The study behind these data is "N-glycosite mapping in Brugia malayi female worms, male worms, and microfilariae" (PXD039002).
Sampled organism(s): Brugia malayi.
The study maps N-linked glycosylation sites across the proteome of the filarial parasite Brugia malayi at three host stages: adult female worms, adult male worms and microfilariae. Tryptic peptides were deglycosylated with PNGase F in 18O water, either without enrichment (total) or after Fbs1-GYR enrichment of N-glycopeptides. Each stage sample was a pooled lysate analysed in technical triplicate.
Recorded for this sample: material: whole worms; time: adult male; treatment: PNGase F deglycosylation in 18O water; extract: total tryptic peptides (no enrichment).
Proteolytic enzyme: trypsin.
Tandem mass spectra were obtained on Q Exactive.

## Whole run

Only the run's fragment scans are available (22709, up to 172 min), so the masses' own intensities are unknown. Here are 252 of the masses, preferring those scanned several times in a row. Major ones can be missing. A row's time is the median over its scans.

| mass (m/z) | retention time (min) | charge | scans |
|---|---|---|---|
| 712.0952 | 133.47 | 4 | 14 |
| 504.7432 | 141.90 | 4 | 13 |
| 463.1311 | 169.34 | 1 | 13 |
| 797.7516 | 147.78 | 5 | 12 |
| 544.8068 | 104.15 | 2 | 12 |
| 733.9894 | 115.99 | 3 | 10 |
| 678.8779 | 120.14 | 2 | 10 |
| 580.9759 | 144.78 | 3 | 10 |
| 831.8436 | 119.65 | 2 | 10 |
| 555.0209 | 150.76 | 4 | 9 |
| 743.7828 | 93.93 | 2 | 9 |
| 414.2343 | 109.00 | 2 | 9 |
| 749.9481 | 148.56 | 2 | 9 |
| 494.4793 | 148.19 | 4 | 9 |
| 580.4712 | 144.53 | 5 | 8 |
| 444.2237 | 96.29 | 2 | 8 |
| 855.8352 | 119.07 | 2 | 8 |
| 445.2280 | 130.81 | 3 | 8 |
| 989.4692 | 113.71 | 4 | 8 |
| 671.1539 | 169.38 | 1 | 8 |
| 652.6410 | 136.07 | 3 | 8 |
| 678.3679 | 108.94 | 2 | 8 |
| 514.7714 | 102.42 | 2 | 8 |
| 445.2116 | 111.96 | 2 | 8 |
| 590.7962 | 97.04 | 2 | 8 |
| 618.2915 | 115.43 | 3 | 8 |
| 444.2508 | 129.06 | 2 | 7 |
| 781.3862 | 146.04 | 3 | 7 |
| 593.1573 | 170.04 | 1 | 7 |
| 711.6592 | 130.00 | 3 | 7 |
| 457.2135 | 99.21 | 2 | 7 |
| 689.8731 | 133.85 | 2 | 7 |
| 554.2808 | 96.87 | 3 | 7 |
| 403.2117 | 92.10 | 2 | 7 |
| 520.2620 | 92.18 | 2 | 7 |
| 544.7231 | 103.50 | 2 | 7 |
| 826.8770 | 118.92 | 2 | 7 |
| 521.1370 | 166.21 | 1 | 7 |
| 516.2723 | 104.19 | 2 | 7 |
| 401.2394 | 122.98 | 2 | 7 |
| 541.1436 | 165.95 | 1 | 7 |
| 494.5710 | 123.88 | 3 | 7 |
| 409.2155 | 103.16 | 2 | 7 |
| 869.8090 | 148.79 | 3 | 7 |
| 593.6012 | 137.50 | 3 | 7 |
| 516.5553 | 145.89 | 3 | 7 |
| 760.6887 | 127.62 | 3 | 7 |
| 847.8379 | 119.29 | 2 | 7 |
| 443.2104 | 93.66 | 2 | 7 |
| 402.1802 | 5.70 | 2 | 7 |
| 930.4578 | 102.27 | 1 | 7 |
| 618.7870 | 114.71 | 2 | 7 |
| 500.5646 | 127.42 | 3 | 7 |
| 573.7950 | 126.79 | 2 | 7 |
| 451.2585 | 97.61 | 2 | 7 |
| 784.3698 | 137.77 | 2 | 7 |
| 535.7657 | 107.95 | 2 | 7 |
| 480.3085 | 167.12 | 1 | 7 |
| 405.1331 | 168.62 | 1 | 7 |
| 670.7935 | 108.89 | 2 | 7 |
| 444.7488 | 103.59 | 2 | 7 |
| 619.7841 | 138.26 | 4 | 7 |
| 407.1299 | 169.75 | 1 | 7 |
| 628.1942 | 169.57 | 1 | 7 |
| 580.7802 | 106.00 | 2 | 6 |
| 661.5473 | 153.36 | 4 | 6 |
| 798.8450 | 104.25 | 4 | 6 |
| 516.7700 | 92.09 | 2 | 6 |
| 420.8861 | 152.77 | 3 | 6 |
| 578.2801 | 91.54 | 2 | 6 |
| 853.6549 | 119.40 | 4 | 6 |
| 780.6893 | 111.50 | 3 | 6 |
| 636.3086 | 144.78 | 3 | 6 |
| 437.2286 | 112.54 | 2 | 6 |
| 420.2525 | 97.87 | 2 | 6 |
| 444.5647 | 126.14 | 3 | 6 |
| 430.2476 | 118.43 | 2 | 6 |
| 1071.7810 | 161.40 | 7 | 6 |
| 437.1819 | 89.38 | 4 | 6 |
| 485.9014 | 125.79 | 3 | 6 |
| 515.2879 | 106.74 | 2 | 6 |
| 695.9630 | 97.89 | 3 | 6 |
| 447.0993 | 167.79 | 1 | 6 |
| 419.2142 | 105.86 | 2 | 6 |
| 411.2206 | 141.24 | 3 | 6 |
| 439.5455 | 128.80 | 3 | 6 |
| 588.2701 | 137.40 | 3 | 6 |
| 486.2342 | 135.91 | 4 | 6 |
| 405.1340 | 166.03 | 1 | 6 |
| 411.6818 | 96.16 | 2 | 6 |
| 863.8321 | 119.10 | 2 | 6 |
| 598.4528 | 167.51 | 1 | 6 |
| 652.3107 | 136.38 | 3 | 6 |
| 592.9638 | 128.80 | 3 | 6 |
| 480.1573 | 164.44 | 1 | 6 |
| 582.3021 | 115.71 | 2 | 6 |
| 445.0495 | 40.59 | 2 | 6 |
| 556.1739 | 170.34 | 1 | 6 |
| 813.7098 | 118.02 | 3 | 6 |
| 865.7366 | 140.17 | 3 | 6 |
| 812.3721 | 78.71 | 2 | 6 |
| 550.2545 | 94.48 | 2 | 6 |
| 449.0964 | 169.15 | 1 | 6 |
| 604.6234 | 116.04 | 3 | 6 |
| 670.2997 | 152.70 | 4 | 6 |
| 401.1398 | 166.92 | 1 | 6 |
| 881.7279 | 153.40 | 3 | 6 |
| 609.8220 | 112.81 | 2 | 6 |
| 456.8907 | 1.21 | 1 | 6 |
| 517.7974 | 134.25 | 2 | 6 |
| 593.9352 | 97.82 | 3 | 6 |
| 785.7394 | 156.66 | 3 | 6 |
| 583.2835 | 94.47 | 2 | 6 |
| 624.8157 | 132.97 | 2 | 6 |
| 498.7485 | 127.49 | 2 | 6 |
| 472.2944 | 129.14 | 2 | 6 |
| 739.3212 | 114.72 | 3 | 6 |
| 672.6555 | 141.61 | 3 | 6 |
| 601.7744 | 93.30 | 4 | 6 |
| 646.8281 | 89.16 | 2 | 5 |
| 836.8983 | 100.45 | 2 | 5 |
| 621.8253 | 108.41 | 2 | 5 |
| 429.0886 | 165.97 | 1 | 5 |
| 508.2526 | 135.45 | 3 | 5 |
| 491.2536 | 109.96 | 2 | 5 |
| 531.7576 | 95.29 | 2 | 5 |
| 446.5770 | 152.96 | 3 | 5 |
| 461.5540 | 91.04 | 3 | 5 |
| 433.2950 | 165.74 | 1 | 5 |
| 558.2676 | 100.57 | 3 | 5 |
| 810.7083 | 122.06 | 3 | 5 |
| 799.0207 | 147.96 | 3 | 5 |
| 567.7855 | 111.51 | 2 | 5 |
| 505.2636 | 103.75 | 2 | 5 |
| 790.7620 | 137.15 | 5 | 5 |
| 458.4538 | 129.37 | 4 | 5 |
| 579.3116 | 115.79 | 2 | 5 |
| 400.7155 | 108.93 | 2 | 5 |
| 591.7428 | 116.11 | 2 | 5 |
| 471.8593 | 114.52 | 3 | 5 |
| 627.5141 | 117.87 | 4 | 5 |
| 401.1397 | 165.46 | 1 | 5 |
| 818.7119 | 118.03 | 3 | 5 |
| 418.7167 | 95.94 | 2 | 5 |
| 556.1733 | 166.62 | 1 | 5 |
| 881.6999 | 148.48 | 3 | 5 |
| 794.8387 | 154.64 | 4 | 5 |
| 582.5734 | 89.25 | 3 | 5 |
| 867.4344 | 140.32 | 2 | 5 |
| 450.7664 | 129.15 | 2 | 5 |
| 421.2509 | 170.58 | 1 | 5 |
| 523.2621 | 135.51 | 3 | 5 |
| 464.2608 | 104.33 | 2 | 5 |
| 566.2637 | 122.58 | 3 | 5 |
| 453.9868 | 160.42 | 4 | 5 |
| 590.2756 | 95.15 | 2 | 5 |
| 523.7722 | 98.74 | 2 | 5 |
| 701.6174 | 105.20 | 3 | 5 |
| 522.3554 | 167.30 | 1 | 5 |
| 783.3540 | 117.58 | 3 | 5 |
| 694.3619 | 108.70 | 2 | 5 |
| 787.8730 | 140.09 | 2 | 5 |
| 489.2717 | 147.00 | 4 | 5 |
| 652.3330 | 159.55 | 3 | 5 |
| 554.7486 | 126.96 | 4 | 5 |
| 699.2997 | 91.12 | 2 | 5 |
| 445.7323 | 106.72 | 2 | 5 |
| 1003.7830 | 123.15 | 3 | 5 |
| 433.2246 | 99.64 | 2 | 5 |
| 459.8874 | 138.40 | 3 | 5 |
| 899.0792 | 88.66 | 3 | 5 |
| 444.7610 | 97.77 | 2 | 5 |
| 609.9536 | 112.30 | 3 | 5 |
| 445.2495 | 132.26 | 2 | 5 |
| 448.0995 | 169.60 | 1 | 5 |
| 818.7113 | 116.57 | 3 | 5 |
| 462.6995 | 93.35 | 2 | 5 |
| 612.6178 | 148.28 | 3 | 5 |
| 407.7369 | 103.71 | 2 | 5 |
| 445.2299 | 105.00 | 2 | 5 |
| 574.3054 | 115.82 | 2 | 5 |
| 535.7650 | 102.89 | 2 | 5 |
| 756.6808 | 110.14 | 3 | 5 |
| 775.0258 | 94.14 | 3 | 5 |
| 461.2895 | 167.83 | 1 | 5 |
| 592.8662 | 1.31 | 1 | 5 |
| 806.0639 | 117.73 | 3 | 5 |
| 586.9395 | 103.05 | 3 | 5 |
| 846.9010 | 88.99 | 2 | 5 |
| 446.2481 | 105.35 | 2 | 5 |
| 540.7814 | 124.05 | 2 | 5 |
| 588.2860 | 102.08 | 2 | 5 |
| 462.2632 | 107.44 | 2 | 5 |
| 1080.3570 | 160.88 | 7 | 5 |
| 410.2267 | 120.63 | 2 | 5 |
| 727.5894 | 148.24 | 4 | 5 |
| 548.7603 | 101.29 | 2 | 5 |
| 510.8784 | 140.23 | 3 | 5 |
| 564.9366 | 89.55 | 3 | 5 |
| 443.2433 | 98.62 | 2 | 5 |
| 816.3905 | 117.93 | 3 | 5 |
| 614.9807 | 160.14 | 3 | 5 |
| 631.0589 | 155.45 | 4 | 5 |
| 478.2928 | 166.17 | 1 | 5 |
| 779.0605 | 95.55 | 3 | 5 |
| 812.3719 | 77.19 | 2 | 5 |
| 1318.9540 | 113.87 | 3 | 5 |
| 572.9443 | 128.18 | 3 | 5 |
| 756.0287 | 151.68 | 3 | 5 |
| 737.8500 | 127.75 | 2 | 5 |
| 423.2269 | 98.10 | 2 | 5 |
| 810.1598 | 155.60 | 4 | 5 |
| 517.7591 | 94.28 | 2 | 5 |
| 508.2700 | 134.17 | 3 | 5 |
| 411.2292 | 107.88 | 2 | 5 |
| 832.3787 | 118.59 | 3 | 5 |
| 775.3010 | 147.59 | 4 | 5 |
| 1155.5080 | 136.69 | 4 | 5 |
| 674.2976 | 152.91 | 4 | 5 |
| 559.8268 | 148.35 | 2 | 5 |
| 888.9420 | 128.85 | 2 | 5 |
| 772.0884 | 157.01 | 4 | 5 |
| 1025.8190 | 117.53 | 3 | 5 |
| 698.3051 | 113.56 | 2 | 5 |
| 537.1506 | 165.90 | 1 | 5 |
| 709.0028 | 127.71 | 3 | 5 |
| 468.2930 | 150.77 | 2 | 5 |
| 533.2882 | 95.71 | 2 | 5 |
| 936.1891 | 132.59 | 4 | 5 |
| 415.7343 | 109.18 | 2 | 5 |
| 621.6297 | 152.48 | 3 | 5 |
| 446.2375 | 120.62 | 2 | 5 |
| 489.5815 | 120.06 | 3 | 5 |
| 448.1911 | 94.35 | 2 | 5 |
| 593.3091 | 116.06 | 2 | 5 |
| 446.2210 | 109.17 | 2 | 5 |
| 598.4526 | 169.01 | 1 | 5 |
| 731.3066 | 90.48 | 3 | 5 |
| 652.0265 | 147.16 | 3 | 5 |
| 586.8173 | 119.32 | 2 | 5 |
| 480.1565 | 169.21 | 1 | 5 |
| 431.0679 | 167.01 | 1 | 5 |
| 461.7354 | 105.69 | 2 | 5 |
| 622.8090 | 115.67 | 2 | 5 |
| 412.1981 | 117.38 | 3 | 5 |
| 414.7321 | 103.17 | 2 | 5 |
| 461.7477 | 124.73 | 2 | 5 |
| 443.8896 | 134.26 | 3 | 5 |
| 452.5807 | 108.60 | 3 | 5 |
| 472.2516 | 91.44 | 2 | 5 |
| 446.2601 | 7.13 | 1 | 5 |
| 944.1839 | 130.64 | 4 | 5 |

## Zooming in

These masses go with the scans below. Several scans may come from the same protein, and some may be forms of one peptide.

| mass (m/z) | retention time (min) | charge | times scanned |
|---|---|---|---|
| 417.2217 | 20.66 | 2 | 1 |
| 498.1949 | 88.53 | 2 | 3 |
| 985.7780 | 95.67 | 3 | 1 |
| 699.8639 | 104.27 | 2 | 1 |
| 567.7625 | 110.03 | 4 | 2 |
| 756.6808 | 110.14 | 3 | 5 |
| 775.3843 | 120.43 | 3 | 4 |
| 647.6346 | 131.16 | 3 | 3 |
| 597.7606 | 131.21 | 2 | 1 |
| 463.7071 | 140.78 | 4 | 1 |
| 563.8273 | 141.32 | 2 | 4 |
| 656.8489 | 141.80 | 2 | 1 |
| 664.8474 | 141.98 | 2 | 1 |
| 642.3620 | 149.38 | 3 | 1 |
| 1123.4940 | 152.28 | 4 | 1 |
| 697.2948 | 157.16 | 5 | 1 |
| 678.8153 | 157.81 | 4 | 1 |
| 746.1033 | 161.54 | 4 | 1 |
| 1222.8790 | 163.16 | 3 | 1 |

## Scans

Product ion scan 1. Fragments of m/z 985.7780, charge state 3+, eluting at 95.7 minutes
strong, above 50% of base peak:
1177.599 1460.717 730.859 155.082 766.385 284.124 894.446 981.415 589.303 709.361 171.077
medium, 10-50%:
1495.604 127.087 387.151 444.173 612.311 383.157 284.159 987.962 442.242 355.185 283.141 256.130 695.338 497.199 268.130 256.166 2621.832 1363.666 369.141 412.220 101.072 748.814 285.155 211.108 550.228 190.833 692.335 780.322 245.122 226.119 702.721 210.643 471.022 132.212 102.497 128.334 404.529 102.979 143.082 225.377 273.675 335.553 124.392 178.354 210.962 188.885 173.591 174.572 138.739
Ranked matches:
- GPQGPPGDAGM[Oxidation]P[Oxidation]GTDGAPGEP[Oxidation]GIQGPP[Oxidation]GPP[Oxidation]GR (confidence 0.25)
- GPQGPP[Oxidation]GDAGMP[Oxidation]GTDGAPGEP[Oxidation]GIQGPP[Oxidation]GP[Oxidation]PGR (confidence 0.10)
- another sequence or form (confidence 0.65)
From: Bm7894 (bma-col-137, A0A0K0JU33), if the peptide is right
Peak labels (first sequence): 101.072 imm. Q, 127.087 a2, 143.082 int(P[Oxidation]G-CO), 155.082 b2, 171.077 int(P[Oxidation]G), 211.108 int(PP[Oxidation]), 226.119 int(PQ), 268.130 int(GPP[Oxidation]), 283.141 b3, 284.124 int(PGE), 284.159 int(P[Oxidation]GI), 355.185 y7++, 387.151 int(P[Oxidation]GTD), 412.220 int(P[Oxidation]GIQ), 442.242 y4, 444.173 int(P[Oxidation]GTDG), 589.303 y12++, 612.311 y6, 692.335 y7-NH3, 709.361 y7, 730.859 y15++, 766.385 y8, 894.446 y9, 981.415 b11, 987.962 y21++, 1177.599 y12, 1363.666 y14, 1460.717 y15, 1495.604 b17

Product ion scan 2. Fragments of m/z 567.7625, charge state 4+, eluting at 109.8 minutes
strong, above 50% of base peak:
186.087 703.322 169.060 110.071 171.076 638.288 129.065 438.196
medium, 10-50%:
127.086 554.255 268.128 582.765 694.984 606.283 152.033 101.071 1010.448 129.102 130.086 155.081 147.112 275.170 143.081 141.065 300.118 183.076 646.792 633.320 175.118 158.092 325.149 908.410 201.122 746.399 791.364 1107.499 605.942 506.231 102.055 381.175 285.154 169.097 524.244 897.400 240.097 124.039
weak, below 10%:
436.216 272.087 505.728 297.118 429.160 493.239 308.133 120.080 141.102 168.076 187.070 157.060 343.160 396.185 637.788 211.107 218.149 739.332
Ranked matches:
- GQP[Oxidation]GPP[Oxidation]GPAGQQGPP[Oxidation]GHP[Oxidation]GEEGAK (confidence 0.65)
- another sequence or form (confidence 0.35)
From: Bm7894 (bma-col-137, A0A0K0JU33), if the peptide is right
Peak labels: 101.071 imm. Q, 102.055 imm. E, 110.071 imm. H, 127.086 int(GP-CO), 129.065 int(AG), 129.102 y1-H2O, 130.086 y1-NH3, 141.102 int(PA-CO), 143.081 int(P[Oxidation]G-CO), 147.112 y1, 155.081 int(GP), 158.092 a2, 168.076 b2-H2O, 169.060 b2-NH3, 169.097 int(PA), 171.076 int(P[Oxidation]G), 186.087 b2, 187.070 int(GE), 201.122 y2-NH3, 211.107 int(PP[Oxidation]), 218.149 y2, 268.128 int(P[Oxidation]GP), 275.170 y3, 300.118 int(P[Oxidation]GE), 308.133 int(P[Oxidation]GH), 325.149 int(GPP[Oxidation]G), 343.160 y7-H2O++, 381.175 int(P[Oxidation]GPP[Oxidation]), 396.185 int(QP[Oxidation]GP), 429.160 int(P[Oxidation]GEE), 436.216 int(PP[Oxidation]GPA), 438.196 int(P[Oxidation]GPP[Oxidation]G), 493.239 int(PP[Oxidation]GPAG), 505.728 y10++, 506.231 y10++ M+1, 524.244 int(P[Oxidation]GPAGQ), 554.255 y11++, 582.765 y12++, 605.942 y19+++, 637.788 y13-H2O++, 638.288 y20+++, 646.792 y13++, 694.984 y22+++, 703.322 y7, 739.332 y15++, 791.364 b9, 897.400 y9, 908.410 y19++, 1010.448 y10, 1107.499 y11

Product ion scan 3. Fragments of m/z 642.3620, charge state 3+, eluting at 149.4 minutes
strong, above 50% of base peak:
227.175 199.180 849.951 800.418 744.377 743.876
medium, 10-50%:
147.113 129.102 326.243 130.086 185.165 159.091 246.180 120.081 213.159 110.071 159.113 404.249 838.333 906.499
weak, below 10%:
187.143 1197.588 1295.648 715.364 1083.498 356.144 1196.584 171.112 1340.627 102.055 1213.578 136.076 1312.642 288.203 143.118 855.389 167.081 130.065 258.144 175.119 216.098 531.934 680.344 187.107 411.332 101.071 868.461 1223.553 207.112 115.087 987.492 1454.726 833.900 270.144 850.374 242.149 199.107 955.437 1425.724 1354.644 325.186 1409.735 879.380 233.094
Ranked matches:
- ILVLGATNRPEELDSAVK (confidence 0.99)
From: Bm2548, isoform b (Bm2548, A0A1I9G062)
Peak labels: 102.055 imm. E, 129.102 y1-H2O, 130.086 y1-NH3, 143.118 int(LG-CO), 147.113 y1, 159.113 y3++, 171.112 int(LG), 185.165 int(LV-CO), 199.180 a2, 213.159 int(LV), 216.098 int(TN), 227.175 b2, 242.149 int(LGA), 246.180 y2, 258.144 int(SAV), 326.243 b3, 356.144 int(PEE), 404.249 y4, 715.364 y13++, 743.876 y14++, 744.377 y7-NH3, 800.418 y15++, 849.951 y16++, 906.499 y17++, 987.492 y9

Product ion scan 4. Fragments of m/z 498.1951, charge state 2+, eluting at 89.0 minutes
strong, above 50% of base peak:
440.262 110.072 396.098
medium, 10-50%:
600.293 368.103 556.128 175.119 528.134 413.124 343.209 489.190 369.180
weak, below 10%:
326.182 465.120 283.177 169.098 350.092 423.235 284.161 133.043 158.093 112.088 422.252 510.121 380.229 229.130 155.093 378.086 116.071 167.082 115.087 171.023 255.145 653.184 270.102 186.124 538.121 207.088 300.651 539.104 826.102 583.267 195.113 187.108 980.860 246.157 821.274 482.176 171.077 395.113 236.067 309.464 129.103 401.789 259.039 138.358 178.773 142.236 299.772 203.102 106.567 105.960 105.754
Ranked matches:
- C[Pyro-carbamidomethyl]DHC[Carbamidomethyl]PPAR (confidence 0.75)
- another sequence or form (confidence 0.25)
From: Bm7894 (bma-col-137, A0A0K0JU33), if the peptide is right
Peak labels: 110.072 imm. H, 112.088 imm. R-NH3, 133.043 imm. C(cam), 158.093 y1-NH3, 169.098 int(PA), 175.119 y1, 195.113 int(PP), 229.130 y2-NH3, 246.157 y2, 259.039 b2, 300.651 y5++, 326.182 y3-NH3, 343.209 y3, 368.103 a3, 369.180 y6++, 378.086 b3-H2O, 396.098 b3, 413.124 int(DHC[Carbamidomethyl]), 422.252 y4-H2O, 423.235 y4-NH3, 440.262 y4, 489.190 p-H2O++, 528.134 a4, 538.121 b4-H2O, 556.128 b4, 583.267 y5-NH3, 600.293 y5, 653.184 b5, 821.274 b7

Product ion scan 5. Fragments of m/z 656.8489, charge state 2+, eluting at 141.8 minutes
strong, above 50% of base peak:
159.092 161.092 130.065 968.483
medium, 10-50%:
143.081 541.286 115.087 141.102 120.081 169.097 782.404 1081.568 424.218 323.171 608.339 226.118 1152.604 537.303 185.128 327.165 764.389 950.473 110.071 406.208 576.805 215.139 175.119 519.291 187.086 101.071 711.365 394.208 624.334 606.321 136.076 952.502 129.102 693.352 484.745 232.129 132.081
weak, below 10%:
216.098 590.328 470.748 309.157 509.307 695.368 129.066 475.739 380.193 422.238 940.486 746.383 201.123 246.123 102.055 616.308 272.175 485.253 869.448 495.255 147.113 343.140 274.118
Ranked matches:
- APPQTLSSWLAAA (confidence 0.98)
From: Thioredoxin (trx, Q8T4L1)
Peak labels: 101.071 imm. Q, 141.102 a2, 143.081 y2-H2O, 159.092 imm. W, 161.092 y2, 169.097 b2, 185.128 int(LA), 201.123 int(LS), 215.139 int(TL), 226.118 int(PQ), 232.129 y3, 246.123 int(SW-CO), 274.118 int(SW), 309.157 int(PQT-H2O), 323.171 int(PPQ), 327.165 int(PQT), 394.208 b4, 424.218 int(PPQT), 495.255 b5, 537.303 int(PPQTL), 590.328 b6-H2O, 608.339 b6, 624.334 int(PPQTLS), 695.368 b7, 764.389 b8-H2O, 782.404 b8, 940.486 a9, 950.473 b9-H2O, 968.483 b9, 1081.568 b10, 1152.604 b11

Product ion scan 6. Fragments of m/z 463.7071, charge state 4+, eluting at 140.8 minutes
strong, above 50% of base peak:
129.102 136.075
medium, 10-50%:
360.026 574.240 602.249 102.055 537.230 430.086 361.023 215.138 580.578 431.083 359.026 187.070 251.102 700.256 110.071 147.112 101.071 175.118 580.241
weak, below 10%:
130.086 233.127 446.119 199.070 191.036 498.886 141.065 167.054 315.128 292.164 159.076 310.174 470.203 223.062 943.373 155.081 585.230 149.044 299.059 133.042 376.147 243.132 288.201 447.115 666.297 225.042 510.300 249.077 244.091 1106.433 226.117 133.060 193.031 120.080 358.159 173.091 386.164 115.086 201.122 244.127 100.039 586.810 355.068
Ranked matches:
- LEDYKPYDKDDC[Carbamidomethyl]YK (confidence 0.99)
From: Bm6724 (Bm6724, A0A0I9N5K1)
Peak labels: 102.055 imm. E, 129.102 y1-H2O, 130.086 y1-NH3, 133.042 imm. C(cam), 136.075 imm. Y, 147.112 y1, 215.138 a2, 243.132 b2, 292.164 y2-H2O, 310.174 y2, 315.128 y7+++, 358.159 b3, 376.147 int(PYD), 470.203 y3, 498.886 y11+++, 537.230 y12+++, 580.241 y13+++, 580.578 y13+++ M+1, 585.230 y4, 602.249 y9++, 666.297 y10++, 700.256 y5, 943.373 y7, 1106.433 y8

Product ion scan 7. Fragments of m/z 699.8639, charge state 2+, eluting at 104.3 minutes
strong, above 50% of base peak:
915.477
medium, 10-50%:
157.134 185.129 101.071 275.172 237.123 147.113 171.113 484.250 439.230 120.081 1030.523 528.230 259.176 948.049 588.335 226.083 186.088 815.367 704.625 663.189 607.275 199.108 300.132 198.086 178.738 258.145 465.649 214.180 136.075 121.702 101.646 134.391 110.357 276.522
Ranked matches:
- ALGQNPTEAEIQK (confidence 0.90)
From: BMA-MLC-5 (bma-mlc-5, A0A0K0JK73)
Peak labels: 101.071 imm. Q, 147.113 y1, 157.134 a2, 185.129 b2, 258.145 y2-NH3, 275.172 y2, 300.132 int(GQN), 484.250 b5, 528.230 int(PTEAE), 588.335 y5, 915.477 y8

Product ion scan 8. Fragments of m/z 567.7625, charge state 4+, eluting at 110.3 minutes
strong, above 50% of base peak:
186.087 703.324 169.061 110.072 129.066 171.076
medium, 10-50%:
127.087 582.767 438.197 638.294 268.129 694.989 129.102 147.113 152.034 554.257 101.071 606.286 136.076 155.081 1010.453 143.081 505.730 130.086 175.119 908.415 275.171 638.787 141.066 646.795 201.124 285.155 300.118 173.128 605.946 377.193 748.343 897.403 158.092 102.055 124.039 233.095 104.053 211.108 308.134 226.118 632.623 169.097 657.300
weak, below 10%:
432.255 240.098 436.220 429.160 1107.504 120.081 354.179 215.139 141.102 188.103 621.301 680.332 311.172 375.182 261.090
Ranked matches:
- GQP[Oxidation]GPP[Oxidation]GPAGQQGPP[Oxidation]GHP[Oxidation]GEEGAK (confidence 0.35)
- another sequence or form (confidence 0.65)
From: Bm7894 (bma-col-137, A0A0K0JU33), if the peptide is right
Peak labels: 101.071 imm. Q, 102.055 imm. E, 110.072 imm. H, 127.087 int(GP-CO), 129.066 int(AG), 129.102 y1-H2O, 130.086 y1-NH3, 141.102 int(PA-CO), 143.081 int(P[Oxidation]G-CO), 147.113 y1, 155.081 int(GP), 158.092 a2, 169.061 b2-NH3, 169.097 int(PA), 171.076 int(P[Oxidation]G), 186.087 b2, 201.124 y2-NH3, 211.108 int(PP[Oxidation]), 226.118 int(GPA), 268.129 int(P[Oxidation]GP), 275.171 y3, 300.118 int(P[Oxidation]GE), 308.134 int(P[Oxidation]GH), 354.179 int(PAGQ), 429.160 int(P[Oxidation]GEE), 436.220 int(PP[Oxidation]GPA), 438.197 int(P[Oxidation]GPP[Oxidation]G), 505.730 y10++, 554.257 y11++, 582.767 y12++, 605.946 y19+++, 606.286 y19+++ M+1, 638.294 y20+++, 646.795 y13++, 657.300 y21+++, 694.989 y22+++, 703.324 y7, 897.403 y9, 908.415 y19++, 1010.453 y10, 1107.504 y11

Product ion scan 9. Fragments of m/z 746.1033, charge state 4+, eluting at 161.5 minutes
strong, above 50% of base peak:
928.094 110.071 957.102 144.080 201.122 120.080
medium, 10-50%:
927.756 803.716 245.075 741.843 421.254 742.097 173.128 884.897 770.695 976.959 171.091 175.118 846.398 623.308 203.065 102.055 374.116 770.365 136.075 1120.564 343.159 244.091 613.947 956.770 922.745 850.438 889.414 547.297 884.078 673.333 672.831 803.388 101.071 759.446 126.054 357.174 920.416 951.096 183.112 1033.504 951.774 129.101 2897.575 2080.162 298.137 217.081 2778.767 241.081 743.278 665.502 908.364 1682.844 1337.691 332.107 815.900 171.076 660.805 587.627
Ranked matches:
- LSDEEVDQLLAGHDDSHGNVNISDFVR (confidence 0.99)
From: BMA-MLC-5 (bma-mlc-5, A0A0K0JK73)
Peak labels: 101.071 imm. Q, 102.055 imm. E, 110.071 imm. H, 120.080 imm. F, 173.128 a2, 175.118 y1, 183.112 b2-H2O, 201.122 b2, 203.065 int(SD), 217.081 int(DE-CO), 244.091 int(DQ), 245.075 int(DE), 298.137 b3-H2O, 332.107 int(SDE), 343.159 int(VDQ), 357.174 int(DQL), 374.116 int(DEE), 421.254 y3, 613.947 y17+++, 623.308 y5, 672.831 y12++, 673.333 y12++ M+1, 741.843 p-NH3++++, 742.097 p-NH3++++ M+1, 770.365 y21+++, 770.695 y21+++ M+1, 803.388 y22+++, 803.716 y22+++ M+1, 846.398 y23+++, 850.438 y7, 884.897 y16++, 889.414 y24+++, 920.416 y17++, 927.756 y25+++, 928.094 y25+++ M+1, 956.770 y26+++, 976.959 y18++, 1033.504 y19++, 1120.564 y10

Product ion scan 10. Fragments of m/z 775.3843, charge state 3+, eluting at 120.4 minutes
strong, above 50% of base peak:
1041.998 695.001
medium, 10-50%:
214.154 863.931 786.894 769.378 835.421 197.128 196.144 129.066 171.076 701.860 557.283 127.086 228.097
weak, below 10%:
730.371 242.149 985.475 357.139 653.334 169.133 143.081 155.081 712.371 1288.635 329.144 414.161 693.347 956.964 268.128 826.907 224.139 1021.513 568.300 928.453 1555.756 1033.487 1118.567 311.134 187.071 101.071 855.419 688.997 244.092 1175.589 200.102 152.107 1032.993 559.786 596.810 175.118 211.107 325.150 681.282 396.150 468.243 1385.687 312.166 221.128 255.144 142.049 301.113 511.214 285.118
Ranked matches:
- QIP[Oxidation]GGEGPP[Oxidation]GPP[Oxidation]GPP[Oxidation]GRP[Oxidation]GNVGPR (confidence 0.75)
- another sequence or form (confidence 0.25)
From: Bm7894 (bma-col-137, A0A0K0JU33), if the peptide is right
Peak labels: 101.071 a1, 127.086 int(GP-CO), 143.081 int(P[Oxidation]G-CO), 155.081 int(GP), 171.076 int(P[Oxidation]G), 175.118 y1, 187.071 int(GE), 211.107 int(PP[Oxidation]), 214.154 a2, 224.139 b2-H2O, 228.097 int(P[Oxidation]GG), 242.149 b2, 244.092 int(GGE), 255.144 y2-NH3, 268.128 int(GPP[Oxidation]), 285.118 int(P[Oxidation]GN), 301.113 int(GGEG), 312.166 y3-NH3, 325.150 int(GPP[Oxidation]G), 357.139 int(P[Oxidation]GGE), 414.161 int(P[Oxidation]GGEG), 511.214 int(P[Oxidation]GGEGP), 559.786 y11-NH3++, 568.300 y11++, 596.810 y12++, 653.334 y13++, 693.347 y14-NH3++, 695.001 y22+++, 701.860 y14++, 712.371 y7, 730.371 y15++, 769.378 p-H2O+++, 786.894 y16++, 826.907 y17-NH3++, 835.421 y17++, 855.419 y18-NH3++, 863.931 y18++, 928.453 y19++, 956.964 y20++, 985.475 y21++, 1021.513 y10-NH3, 1032.993 y22-H2O++, 1033.487 y22-NH3++, 1041.998 y22++, 1118.567 y11-NH3, 1175.589 y12-NH3, 1288.635 y13-NH3, 1385.687 y14-NH3, 1555.756 y16-NH3

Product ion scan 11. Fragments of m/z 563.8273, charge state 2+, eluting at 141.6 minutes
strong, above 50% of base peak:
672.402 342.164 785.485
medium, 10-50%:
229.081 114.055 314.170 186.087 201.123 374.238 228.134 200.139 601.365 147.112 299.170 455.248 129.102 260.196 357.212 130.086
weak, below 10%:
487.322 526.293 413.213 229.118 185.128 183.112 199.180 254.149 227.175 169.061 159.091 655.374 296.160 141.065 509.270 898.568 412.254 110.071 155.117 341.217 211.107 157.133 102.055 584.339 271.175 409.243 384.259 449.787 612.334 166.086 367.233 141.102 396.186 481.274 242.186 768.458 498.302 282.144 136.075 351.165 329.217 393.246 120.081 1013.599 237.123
Ranked matches:
- [Acetyl]-ADLLANINLK (confidence 0.99)
From: Thioredoxin (trx, Q8T4L1)
Peak labels: 114.055 b1, 129.102 y1-H2O, 130.086 y1-NH3, 147.112 y1, 157.133 int(LA-CO), 185.128 int(LA), 186.087 int(AN), 199.180 int(LL-CO), 200.139 int(NI-CO), 201.123 int(DL-CO), 227.175 int(LL), 228.134 int(NI), 229.081 b2, 229.118 int(DL), 242.186 y2-H2O, 260.196 y2, 299.170 int(LAN), 314.170 a3, 341.217 int(INL), 342.164 b3, 357.212 y3-NH3, 374.238 y3, 393.246 y7++, 412.254 int(LLAN), 413.213 int(ANIN), 449.787 y8++, 455.248 b4, 487.322 y4, 498.302 y9-H2O++, 584.339 y5-NH3, 601.365 y5, 655.374 y6-NH3, 672.402 y6, 768.458 y7-NH3, 785.485 y7, 898.568 y8, 1013.599 y9

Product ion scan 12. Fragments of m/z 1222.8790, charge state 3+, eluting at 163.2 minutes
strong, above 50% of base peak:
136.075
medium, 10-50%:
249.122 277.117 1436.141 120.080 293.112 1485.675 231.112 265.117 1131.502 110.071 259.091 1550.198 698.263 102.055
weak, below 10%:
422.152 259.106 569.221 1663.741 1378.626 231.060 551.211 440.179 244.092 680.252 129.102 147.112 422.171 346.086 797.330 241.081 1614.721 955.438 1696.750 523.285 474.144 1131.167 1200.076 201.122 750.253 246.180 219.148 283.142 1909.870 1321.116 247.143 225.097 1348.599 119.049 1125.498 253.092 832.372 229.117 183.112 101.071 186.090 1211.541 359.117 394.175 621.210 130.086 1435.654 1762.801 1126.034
Ranked matches:
- EFYEEVDDDQFEIVFVSLDHSEEDLNNYVK (confidence 0.90)
From: Thioredoxin (trx, Q8T4L1)
Peak labels: 101.071 imm. Q, 102.055 a1, 110.071 imm. H, 120.080 imm. F, 129.102 y1-H2O, 130.086 y1-NH3, 136.075 imm. Y, 147.112 y1, 183.112 int(SL-H2O), 201.122 int(SL), 219.148 int(VF-CO), 225.097 int(HS), 229.117 int(EV), 231.060 int(DD), 241.081 int(EE-H2O), 244.092 int(DQ), 246.180 y2, 247.143 int(VF), 249.122 a2, 253.092 int(DH), 259.091 int(EE), 259.106 b2-H2O, 265.117 int(YE-CO), 277.117 b2, 293.112 int(YE), 346.086 int(DDD), 359.117 int(DDQ), 422.152 int(YEE), 422.171 b3-H2O, 440.179 b3, 474.144 int(DDDQ), 523.285 y4, 551.211 b4-H2O, 569.221 b4, 680.252 b5-H2O, 698.263 b5, 797.330 b6, 1435.654 y24++

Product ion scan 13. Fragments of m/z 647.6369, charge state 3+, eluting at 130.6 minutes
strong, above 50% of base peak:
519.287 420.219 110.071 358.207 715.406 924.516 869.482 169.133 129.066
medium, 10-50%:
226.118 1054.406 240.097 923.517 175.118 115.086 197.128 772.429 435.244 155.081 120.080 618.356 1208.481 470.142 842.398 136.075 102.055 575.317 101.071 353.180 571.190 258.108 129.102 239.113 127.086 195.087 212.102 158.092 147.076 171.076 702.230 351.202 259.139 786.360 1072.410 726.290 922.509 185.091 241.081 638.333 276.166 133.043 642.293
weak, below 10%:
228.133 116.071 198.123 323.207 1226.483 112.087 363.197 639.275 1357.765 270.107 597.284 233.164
Ranked matches:
- EQLMTHGC[Carbamidomethyl]DPGPVVGSTR (confidence 0.99)
From: Bm5037 (Bm5037, A0A0H5SSD3)
Peak labels: 101.071 imm. Q, 102.055 a1, 110.071 imm. H, 112.087 imm. R-NH3, 127.086 int(PG-CO), 133.043 imm. C(cam), 155.081 int(PG), 158.092 y1-NH3, 169.133 int(PV-CO), 175.118 y1, 195.087 int(HG), 197.128 int(PV), 239.113 int(TH), 240.097 b2-H2O, 241.081 b2-NH3, 258.108 b2, 259.139 y2-NH3, 270.107 int(DPG), 276.166 y2, 351.202 int(PGPV), 353.180 b3-H2O, 358.207 y7++, 363.197 y3, 420.219 y4, 435.244 y9++, 470.142 int(HGC[Carbamidomethyl]D), 519.287 y5, 618.356 y6, 715.406 y7, 772.429 y8, 842.398 y16++, 869.482 y9, 1054.406 b9-H2O, 1072.410 b9, 1208.481 b11-H2O, 1226.483 b11

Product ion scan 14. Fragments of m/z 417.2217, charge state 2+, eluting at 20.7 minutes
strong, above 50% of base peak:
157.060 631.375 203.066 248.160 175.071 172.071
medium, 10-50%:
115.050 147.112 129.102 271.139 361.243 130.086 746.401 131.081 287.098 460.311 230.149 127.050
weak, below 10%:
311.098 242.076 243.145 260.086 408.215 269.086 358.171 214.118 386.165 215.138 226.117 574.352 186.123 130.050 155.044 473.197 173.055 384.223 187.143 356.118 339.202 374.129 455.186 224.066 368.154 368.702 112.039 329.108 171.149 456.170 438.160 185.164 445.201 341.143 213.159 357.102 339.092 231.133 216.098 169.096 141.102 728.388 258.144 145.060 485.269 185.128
Ranked matches:
- SDGNVITK (confidence 0.99)
From: Thioredoxin (trx, Q8T4L1)
Peak labels: 129.102 y1-H2O, 130.086 y1-NH3, 145.060 int(DG-CO), 147.112 y1, 172.071 int(GN), 173.055 int(DG), 175.071 a2, 185.164 int(VI-CO), 186.123 int(NV-CO), 187.143 int(IT-CO), 203.066 b2, 213.159 int(VI), 214.118 int(NV), 215.138 int(IT), 230.149 y2-H2O, 231.133 y2-NH3, 242.076 b3-H2O, 248.160 y2, 260.086 b3, 271.139 int(GNV), 287.098 int(DGN), 356.118 b4-H2O, 357.102 b4-NH3, 361.243 y3, 374.129 b4, 384.223 int(GNVI), 386.165 int(DGNV), 408.215 p-H2O++, 445.201 a5, 455.186 b5-H2O, 456.170 b5-NH3, 460.311 y4, 473.197 b5, 574.352 y5, 631.375 y6, 728.388 y7-H2O, 746.401 y7

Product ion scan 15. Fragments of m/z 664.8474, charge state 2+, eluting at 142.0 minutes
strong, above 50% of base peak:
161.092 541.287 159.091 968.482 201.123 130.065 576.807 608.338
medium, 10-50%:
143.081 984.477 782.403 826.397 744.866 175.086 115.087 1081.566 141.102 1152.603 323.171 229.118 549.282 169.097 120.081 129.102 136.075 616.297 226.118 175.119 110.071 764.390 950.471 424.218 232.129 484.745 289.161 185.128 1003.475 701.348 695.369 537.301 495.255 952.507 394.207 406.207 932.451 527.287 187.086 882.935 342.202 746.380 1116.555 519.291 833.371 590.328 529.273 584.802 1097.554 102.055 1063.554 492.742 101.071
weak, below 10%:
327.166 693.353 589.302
Compared with scan 5, this peptide measures about 16.00 Da heavier. The peaks in common include that scan's b2, b4, b5, b6, b7, b8, y2 and y3. Moved by the same mass: that scan's b9 to 984.477, b10 to 1097.554.
Ranked matches:
- APPQTLSSW[Oxidation]LAAA (confidence 0.50)
- another sequence or form (confidence 0.50)
From: Thioredoxin (trx, Q8T4L1), if the peptide is right
Peak labels: 101.071 imm. Q, 141.102 a2, 143.081 y2-H2O, 159.091 imm. W, 161.092 y2, 169.097 b2, 232.129 y3, 323.171 int(PPQ), 327.166 int(PQT), 394.207 b4, 424.218 int(PPQT), 495.255 b5, 537.301 int(PPQTL), 590.328 b6-H2O, 608.338 b6, 695.369 b7, 764.390 b8-H2O, 782.403 b8, 984.477 b9, 1097.554 b10

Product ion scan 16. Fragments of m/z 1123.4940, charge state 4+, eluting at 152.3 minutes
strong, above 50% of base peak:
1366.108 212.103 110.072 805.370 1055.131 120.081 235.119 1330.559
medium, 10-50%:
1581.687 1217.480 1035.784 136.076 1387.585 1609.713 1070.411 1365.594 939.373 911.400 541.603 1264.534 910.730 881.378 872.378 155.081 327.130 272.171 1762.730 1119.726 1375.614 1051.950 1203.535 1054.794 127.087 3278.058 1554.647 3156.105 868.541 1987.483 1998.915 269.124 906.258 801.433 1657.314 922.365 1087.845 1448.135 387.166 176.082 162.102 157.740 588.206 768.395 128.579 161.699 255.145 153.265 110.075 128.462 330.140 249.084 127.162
Ranked matches:
- EGGLEHSNDMFIGPNYPNDSTIYTNDPHLNC[Carbamidomethyl]QSNLC[Carbamidomethyl]NPR (confidence 0.90)
From: Bm9345 (Bm9345, A0A0I9N898)
Peak labels: 110.072 imm. H, 120.081 imm. F, 127.087 int(GP-CO), 136.076 imm. Y, 155.081 int(GP), 212.103 int(PN), 235.119 int(PH), 255.145 y2-NH3, 269.124 int(GPN), 272.171 y2, 327.130 int(PND), 330.140 int(QSN), 805.370 y13++, 872.378 b16-H2O++, 881.378 b16++, 910.730 y23+++, 939.373 b9, 1051.950 y17++, 1070.411 b10, 1217.480 b11, 1330.559 b12, 1365.594 y23++, 1375.614 y11, 1387.585 b13, 1609.713 y13

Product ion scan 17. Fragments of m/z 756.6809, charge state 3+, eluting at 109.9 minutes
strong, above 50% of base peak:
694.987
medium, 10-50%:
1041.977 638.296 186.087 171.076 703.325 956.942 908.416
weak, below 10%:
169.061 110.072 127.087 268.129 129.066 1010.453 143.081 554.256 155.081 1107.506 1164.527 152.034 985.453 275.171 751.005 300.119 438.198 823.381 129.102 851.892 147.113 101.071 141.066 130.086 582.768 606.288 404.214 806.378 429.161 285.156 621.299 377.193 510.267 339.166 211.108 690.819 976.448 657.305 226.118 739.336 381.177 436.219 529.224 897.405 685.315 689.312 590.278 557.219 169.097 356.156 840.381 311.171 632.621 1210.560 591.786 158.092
Ranked matches:
- GQP[Oxidation]GPP[Oxidation]GPAGQQGPP[Oxidation]GHP[Oxidation]GEEGAK (confidence 0.90)
From: Bm7894 (bma-col-137, A0A0K0JU33)
Peak labels: 101.071 imm. Q, 110.072 imm. H, 127.087 int(GP-CO), 129.066 int(AG), 129.102 y1-H2O, 130.086 y1-NH3, 143.081 int(P[Oxidation]G-CO), 147.113 y1, 155.081 int(GP), 158.092 a2, 169.061 b2-NH3, 169.097 int(PA), 171.076 int(P[Oxidation]G), 186.087 b2, 211.108 int(PP[Oxidation]), 226.118 int(GPA), 268.129 int(P[Oxidation]GP), 275.171 y3, 300.119 int(P[Oxidation]GE), 339.166 int(P[Oxidation]GPA), 356.156 b4, 381.177 int(P[Oxidation]GPP[Oxidation]), 404.214 y4, 429.161 int(P[Oxidation]GEE), 436.219 int(PP[Oxidation]GPA), 438.198 int(P[Oxidation]GPP[Oxidation]G), 554.256 y11++, 557.219 int(P[Oxidation]GEEGA), 582.768 y12++, 590.278 y6, 657.305 y21+++, 685.315 y7-H2O, 694.987 y22+++, 703.325 y7, 739.336 y15++, 751.005 p-NH3+++, 823.381 y17++, 840.381 y8, 851.892 y18++, 897.405 y9, 908.416 y19++, 956.942 y20++, 976.448 b11, 985.453 y21++, 1010.453 y10, 1041.977 y22++, 1107.506 y11, 1164.527 y12

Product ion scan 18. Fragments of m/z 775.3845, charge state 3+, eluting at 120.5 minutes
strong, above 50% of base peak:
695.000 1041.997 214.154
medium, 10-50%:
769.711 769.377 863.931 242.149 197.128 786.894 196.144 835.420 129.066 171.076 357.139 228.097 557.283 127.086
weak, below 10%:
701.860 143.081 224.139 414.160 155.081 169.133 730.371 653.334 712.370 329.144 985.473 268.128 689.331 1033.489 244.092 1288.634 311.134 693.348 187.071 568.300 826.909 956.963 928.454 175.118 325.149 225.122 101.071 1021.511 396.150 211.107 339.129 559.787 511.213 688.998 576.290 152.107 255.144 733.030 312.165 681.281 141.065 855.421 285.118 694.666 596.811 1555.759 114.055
Ranked matches:
- QIP[Oxidation]GGEGPP[Oxidation]GPP[Oxidation]GPP[Oxidation]GRP[Oxidation]GNVGPR (confidence 0.75)
- another sequence or form (confidence 0.25)
From: Bm7894 (bma-col-137, A0A0K0JU33), if the peptide is right
Peak labels: 101.071 a1, 127.086 int(GP-CO), 143.081 int(P[Oxidation]G-CO), 155.081 int(GP), 171.076 int(P[Oxidation]G), 175.118 y1, 187.071 int(GE), 211.107 int(PP[Oxidation]), 214.154 a2, 224.139 b2-H2O, 225.122 b2-NH3, 228.097 int(P[Oxidation]GG), 242.149 b2, 244.092 int(GGE), 255.144 y2-NH3, 268.128 int(GPP[Oxidation]), 285.118 int(P[Oxidation]GN), 312.165 y3-NH3, 325.149 int(GPP[Oxidation]G), 357.139 int(P[Oxidation]GGE), 414.160 int(P[Oxidation]GGEG), 511.213 int(P[Oxidation]GGEGP), 559.787 y11-NH3++, 568.300 y11++, 596.811 y12++, 653.334 y13++, 693.348 y14-NH3++, 695.000 y22+++, 701.860 y14++, 712.370 y7, 730.371 y15++, 769.377 p-H2O+++, 769.711 p-NH3+++, 786.894 y16++, 826.909 y17-NH3++, 835.420 y17++, 855.421 y18-NH3++, 863.931 y18++, 928.454 y19++, 956.963 y20++, 985.473 y21++, 1021.511 y10-NH3, 1033.489 y22-NH3++, 1041.997 y22++, 1288.634 y13-NH3, 1555.759 y16-NH3

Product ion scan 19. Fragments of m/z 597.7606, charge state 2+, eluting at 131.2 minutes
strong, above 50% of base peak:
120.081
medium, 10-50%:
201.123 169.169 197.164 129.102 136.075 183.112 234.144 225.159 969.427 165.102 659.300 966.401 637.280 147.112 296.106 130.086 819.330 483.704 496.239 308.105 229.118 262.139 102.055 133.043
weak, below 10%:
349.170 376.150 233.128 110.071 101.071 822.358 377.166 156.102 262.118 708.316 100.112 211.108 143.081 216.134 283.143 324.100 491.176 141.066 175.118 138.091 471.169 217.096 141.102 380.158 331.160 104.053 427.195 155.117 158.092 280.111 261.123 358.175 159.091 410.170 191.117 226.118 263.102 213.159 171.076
Ranked matches:
- EVFC[Carbamidomethyl]YFDSK (confidence 0.99)
From: BMA-MLC-5 (bma-mlc-5, A0A0K0JK73)
Peak labels: 102.055 a1, 120.081 imm. F, 129.102 y1-H2O, 130.086 y1-NH3, 133.043 imm. C(cam), 136.075 imm. Y, 147.112 y1, 201.123 a2, 211.108 b2-H2O, 216.134 y2-H2O, 229.118 b2, 234.144 y2, 263.102 int(FD), 280.111 int(FC[Carbamidomethyl]-CO), 296.106 int(C[Carbamidomethyl]Y-CO), 308.105 int(FC[Carbamidomethyl]), 324.100 int(C[Carbamidomethyl]Y), 331.160 y3-H2O, 349.170 y3, 358.175 b3-H2O, 410.170 y6++, 471.169 int(FC[Carbamidomethyl]Y), 483.704 y7++, 496.239 y4, 659.300 y5, 819.330 y6, 966.401 y7

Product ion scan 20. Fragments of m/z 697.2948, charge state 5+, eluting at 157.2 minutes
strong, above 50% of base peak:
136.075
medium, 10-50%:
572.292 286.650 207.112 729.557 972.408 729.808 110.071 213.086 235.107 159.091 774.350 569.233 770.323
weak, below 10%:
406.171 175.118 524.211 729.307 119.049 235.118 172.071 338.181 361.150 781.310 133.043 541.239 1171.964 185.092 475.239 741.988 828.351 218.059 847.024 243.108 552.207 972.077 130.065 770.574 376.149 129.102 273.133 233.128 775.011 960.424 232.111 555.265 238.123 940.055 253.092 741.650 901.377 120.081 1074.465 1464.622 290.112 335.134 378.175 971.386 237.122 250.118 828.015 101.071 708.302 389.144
Ranked matches:
- YAGNYPDYGC[Carbamidomethyl]VTYDHKDPYENWSDPHYR (confidence 0.99)
From: Bm6724 (Bm6724, A0A0I9N5K1)
Peak labels: 110.071 imm. H, 133.043 imm. C(cam), 136.075 imm. Y, 159.091 imm. W, 172.071 int(GN), 175.118 y1, 185.092 int(PD-CO), 207.112 a2, 213.086 int(PD), 218.059 int(GC[Carbamidomethyl]), 235.107 b2, 235.118 int(PH), 238.123 y3++, 243.108 int(AGN), 253.092 int(DH), 286.650 y4++, 335.134 int(GNY), 338.181 y2, 361.150 int(C[Carbamidomethyl]VT), 376.149 int(YPD), 378.175 a4, 389.144 b4-NH3, 406.171 b4, 475.239 y3, 524.211 int(C[Carbamidomethyl]VTY), 541.239 a5, 552.207 b5-NH3, 555.265 y4-NH3, 569.233 b5, 572.292 y4, 741.650 y17+++, 741.988 y17+++ M+1, 774.350 y6, 781.310 b7, 828.015 y19+++, 828.351 y19+++ M+1, 847.024 y20+++, 901.377 y21+++, 960.424 y7, 972.077 y23+++, 972.408 y23+++ M+1, 1074.465 y8

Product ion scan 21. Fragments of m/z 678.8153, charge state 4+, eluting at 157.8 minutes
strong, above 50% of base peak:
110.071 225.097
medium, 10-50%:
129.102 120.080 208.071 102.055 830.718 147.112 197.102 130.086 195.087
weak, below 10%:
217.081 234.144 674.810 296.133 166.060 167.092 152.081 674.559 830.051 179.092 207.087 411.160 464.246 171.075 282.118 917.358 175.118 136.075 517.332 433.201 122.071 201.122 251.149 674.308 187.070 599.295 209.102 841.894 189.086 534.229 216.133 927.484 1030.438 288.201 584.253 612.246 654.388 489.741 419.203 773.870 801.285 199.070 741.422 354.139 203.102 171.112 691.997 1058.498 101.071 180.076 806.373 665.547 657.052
Ranked matches:
- SHADTEFEIHSEVSTDGESHGLLSK (confidence 0.99)
From: Bm5037 (Bm5037, A0A0H5SSD3)
Peak labels: 102.055 imm. E, 110.071 imm. H, 120.080 imm. F, 129.102 y1-H2O, 130.086 y1-NH3, 147.112 y1, 167.092 int(HG-CO), 171.075 int(ST-H2O), 171.112 int(GL), 187.070 int(AD), 189.086 int(ST), 195.087 int(HG), 197.102 a2, 199.070 int(DT-H2O), 201.122 int(LS), 207.087 b2-H2O, 209.102 int(HA), 216.133 y2-H2O, 217.081 int(DT), 225.097 b2, 234.144 y2, 251.149 int(IH), 282.118 int(SHG), 296.133 b3, 354.139 int(HSE), 411.160 b4, 464.246 y9++, 517.332 y5, 584.253 b10++, 599.295 y17+++, 654.388 y6, 657.052 y24++++, 674.308 p-H2O++++, 674.559 p-NH3++++, 674.810 p-NH3++++ M+1, 741.422 y7, 806.373 y22+++, 830.051 y23+++, 841.894 y16++, 917.358 b8, 927.484 y9, 1030.438 b9

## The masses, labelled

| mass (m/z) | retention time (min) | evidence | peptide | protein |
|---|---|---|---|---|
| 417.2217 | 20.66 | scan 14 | SDGNVITK | trx |
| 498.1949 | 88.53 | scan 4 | C[Pyro-carbamidomethyl]DHC[Carbamidomethyl]PPAR (uncertain) | bma-col-137, if the peptide is right |
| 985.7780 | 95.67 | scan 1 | GPQGPPGDAGM[Oxidation]P[Oxidation]GTDGAPGEP[Oxidation]GIQGPP[Oxidation]GPP[Oxidation]GR (only a guess) | bma-col-137, if the peptide is right |
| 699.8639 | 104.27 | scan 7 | ALGQNPTEAEIQK | bma-mlc-5 |
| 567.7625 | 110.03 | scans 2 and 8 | GQP[Oxidation]GPP[Oxidation]GPAGQQGPP[Oxidation]GHP[Oxidation]GEEGAK (uncertain) | bma-col-137, if the peptide is right |
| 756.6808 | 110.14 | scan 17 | GQP[Oxidation]GPP[Oxidation]GPAGQQGPP[Oxidation]GHP[Oxidation]GEEGAK | bma-col-137 |
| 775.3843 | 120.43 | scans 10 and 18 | QIP[Oxidation]GGEGPP[Oxidation]GPP[Oxidation]GPP[Oxidation]GRP[Oxidation]GNVGPR (uncertain) | bma-col-137, if the peptide is right |
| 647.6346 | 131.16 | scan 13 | EQLMTHGC[Carbamidomethyl]DPGPVVGSTR | Bm5037 (A0A0H5SSD3) |
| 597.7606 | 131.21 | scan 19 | EVFC[Carbamidomethyl]YFDSK | bma-mlc-5 |
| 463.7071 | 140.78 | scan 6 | LEDYKPYDKDDC[Carbamidomethyl]YK | Bm6724 (A0A0I9N5K1) |
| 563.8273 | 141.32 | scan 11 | [Acetyl]-ADLLANINLK | trx |
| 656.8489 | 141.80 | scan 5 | APPQTLSSWLAAA | trx |
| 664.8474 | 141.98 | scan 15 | APPQTLSSW[Oxidation]LAAA (uncertain) | trx, if the peptide is right |
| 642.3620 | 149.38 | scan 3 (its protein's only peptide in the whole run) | ILVLGATNRPEELDSAVK | Bm2548, isoform b (A0A1I9G062) (rests on one peptide) |
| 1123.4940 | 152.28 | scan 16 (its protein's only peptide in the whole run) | EGGLEHSNDMFIGPNYPNDSTIYTNDPHLNC[Carbamidomethyl]QSNLC[Carbamidomethyl]NPR | Bm9345 (A0A0I9N898) (rests on one peptide) |
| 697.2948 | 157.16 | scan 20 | YAGNYPDYGC[Carbamidomethyl]VTYDHKDPYENWSDPHYR | Bm6724 (A0A0I9N5K1) |
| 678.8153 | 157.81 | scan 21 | SHADTEFEIHSEVSTDGESHGLLSK | Bm5037 (A0A0H5SSD3) |
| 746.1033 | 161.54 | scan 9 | LSDEEVDQLLAGHDDSHGNVNISDFVR | bma-mlc-5 |
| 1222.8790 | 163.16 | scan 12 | EFYEEVDDDQFEIVFVSLDHSEEDLNNYVK | trx |

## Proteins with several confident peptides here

- Scans 5, 11, 12 and 14: 4 peptides of Thioredoxin (trx, Q8T4L1). These scans cover residues 2-11, 51-80, 116-123 and 133-145 of its 192 residues. Scan 15 may belong here too.
- Scans 6 and 20: 2 peptides of Bm6724 (Bm6724, A0A0I9N5K1). These scans cover residues 108-149 of its 180 residues.
- Scans 7, 9 and 19: 3 peptides of BMA-MLC-5 (bma-mlc-5, A0A0K0JK73). These scans cover residues 17-25, 41-53 and 120-146 of its 151 residues.
- Scans 13 and 21: 2 peptides of Bm5037 (Bm5037, A0A0H5SSD3). These scans cover residues 14-31 and 152-176 of its 350 residues.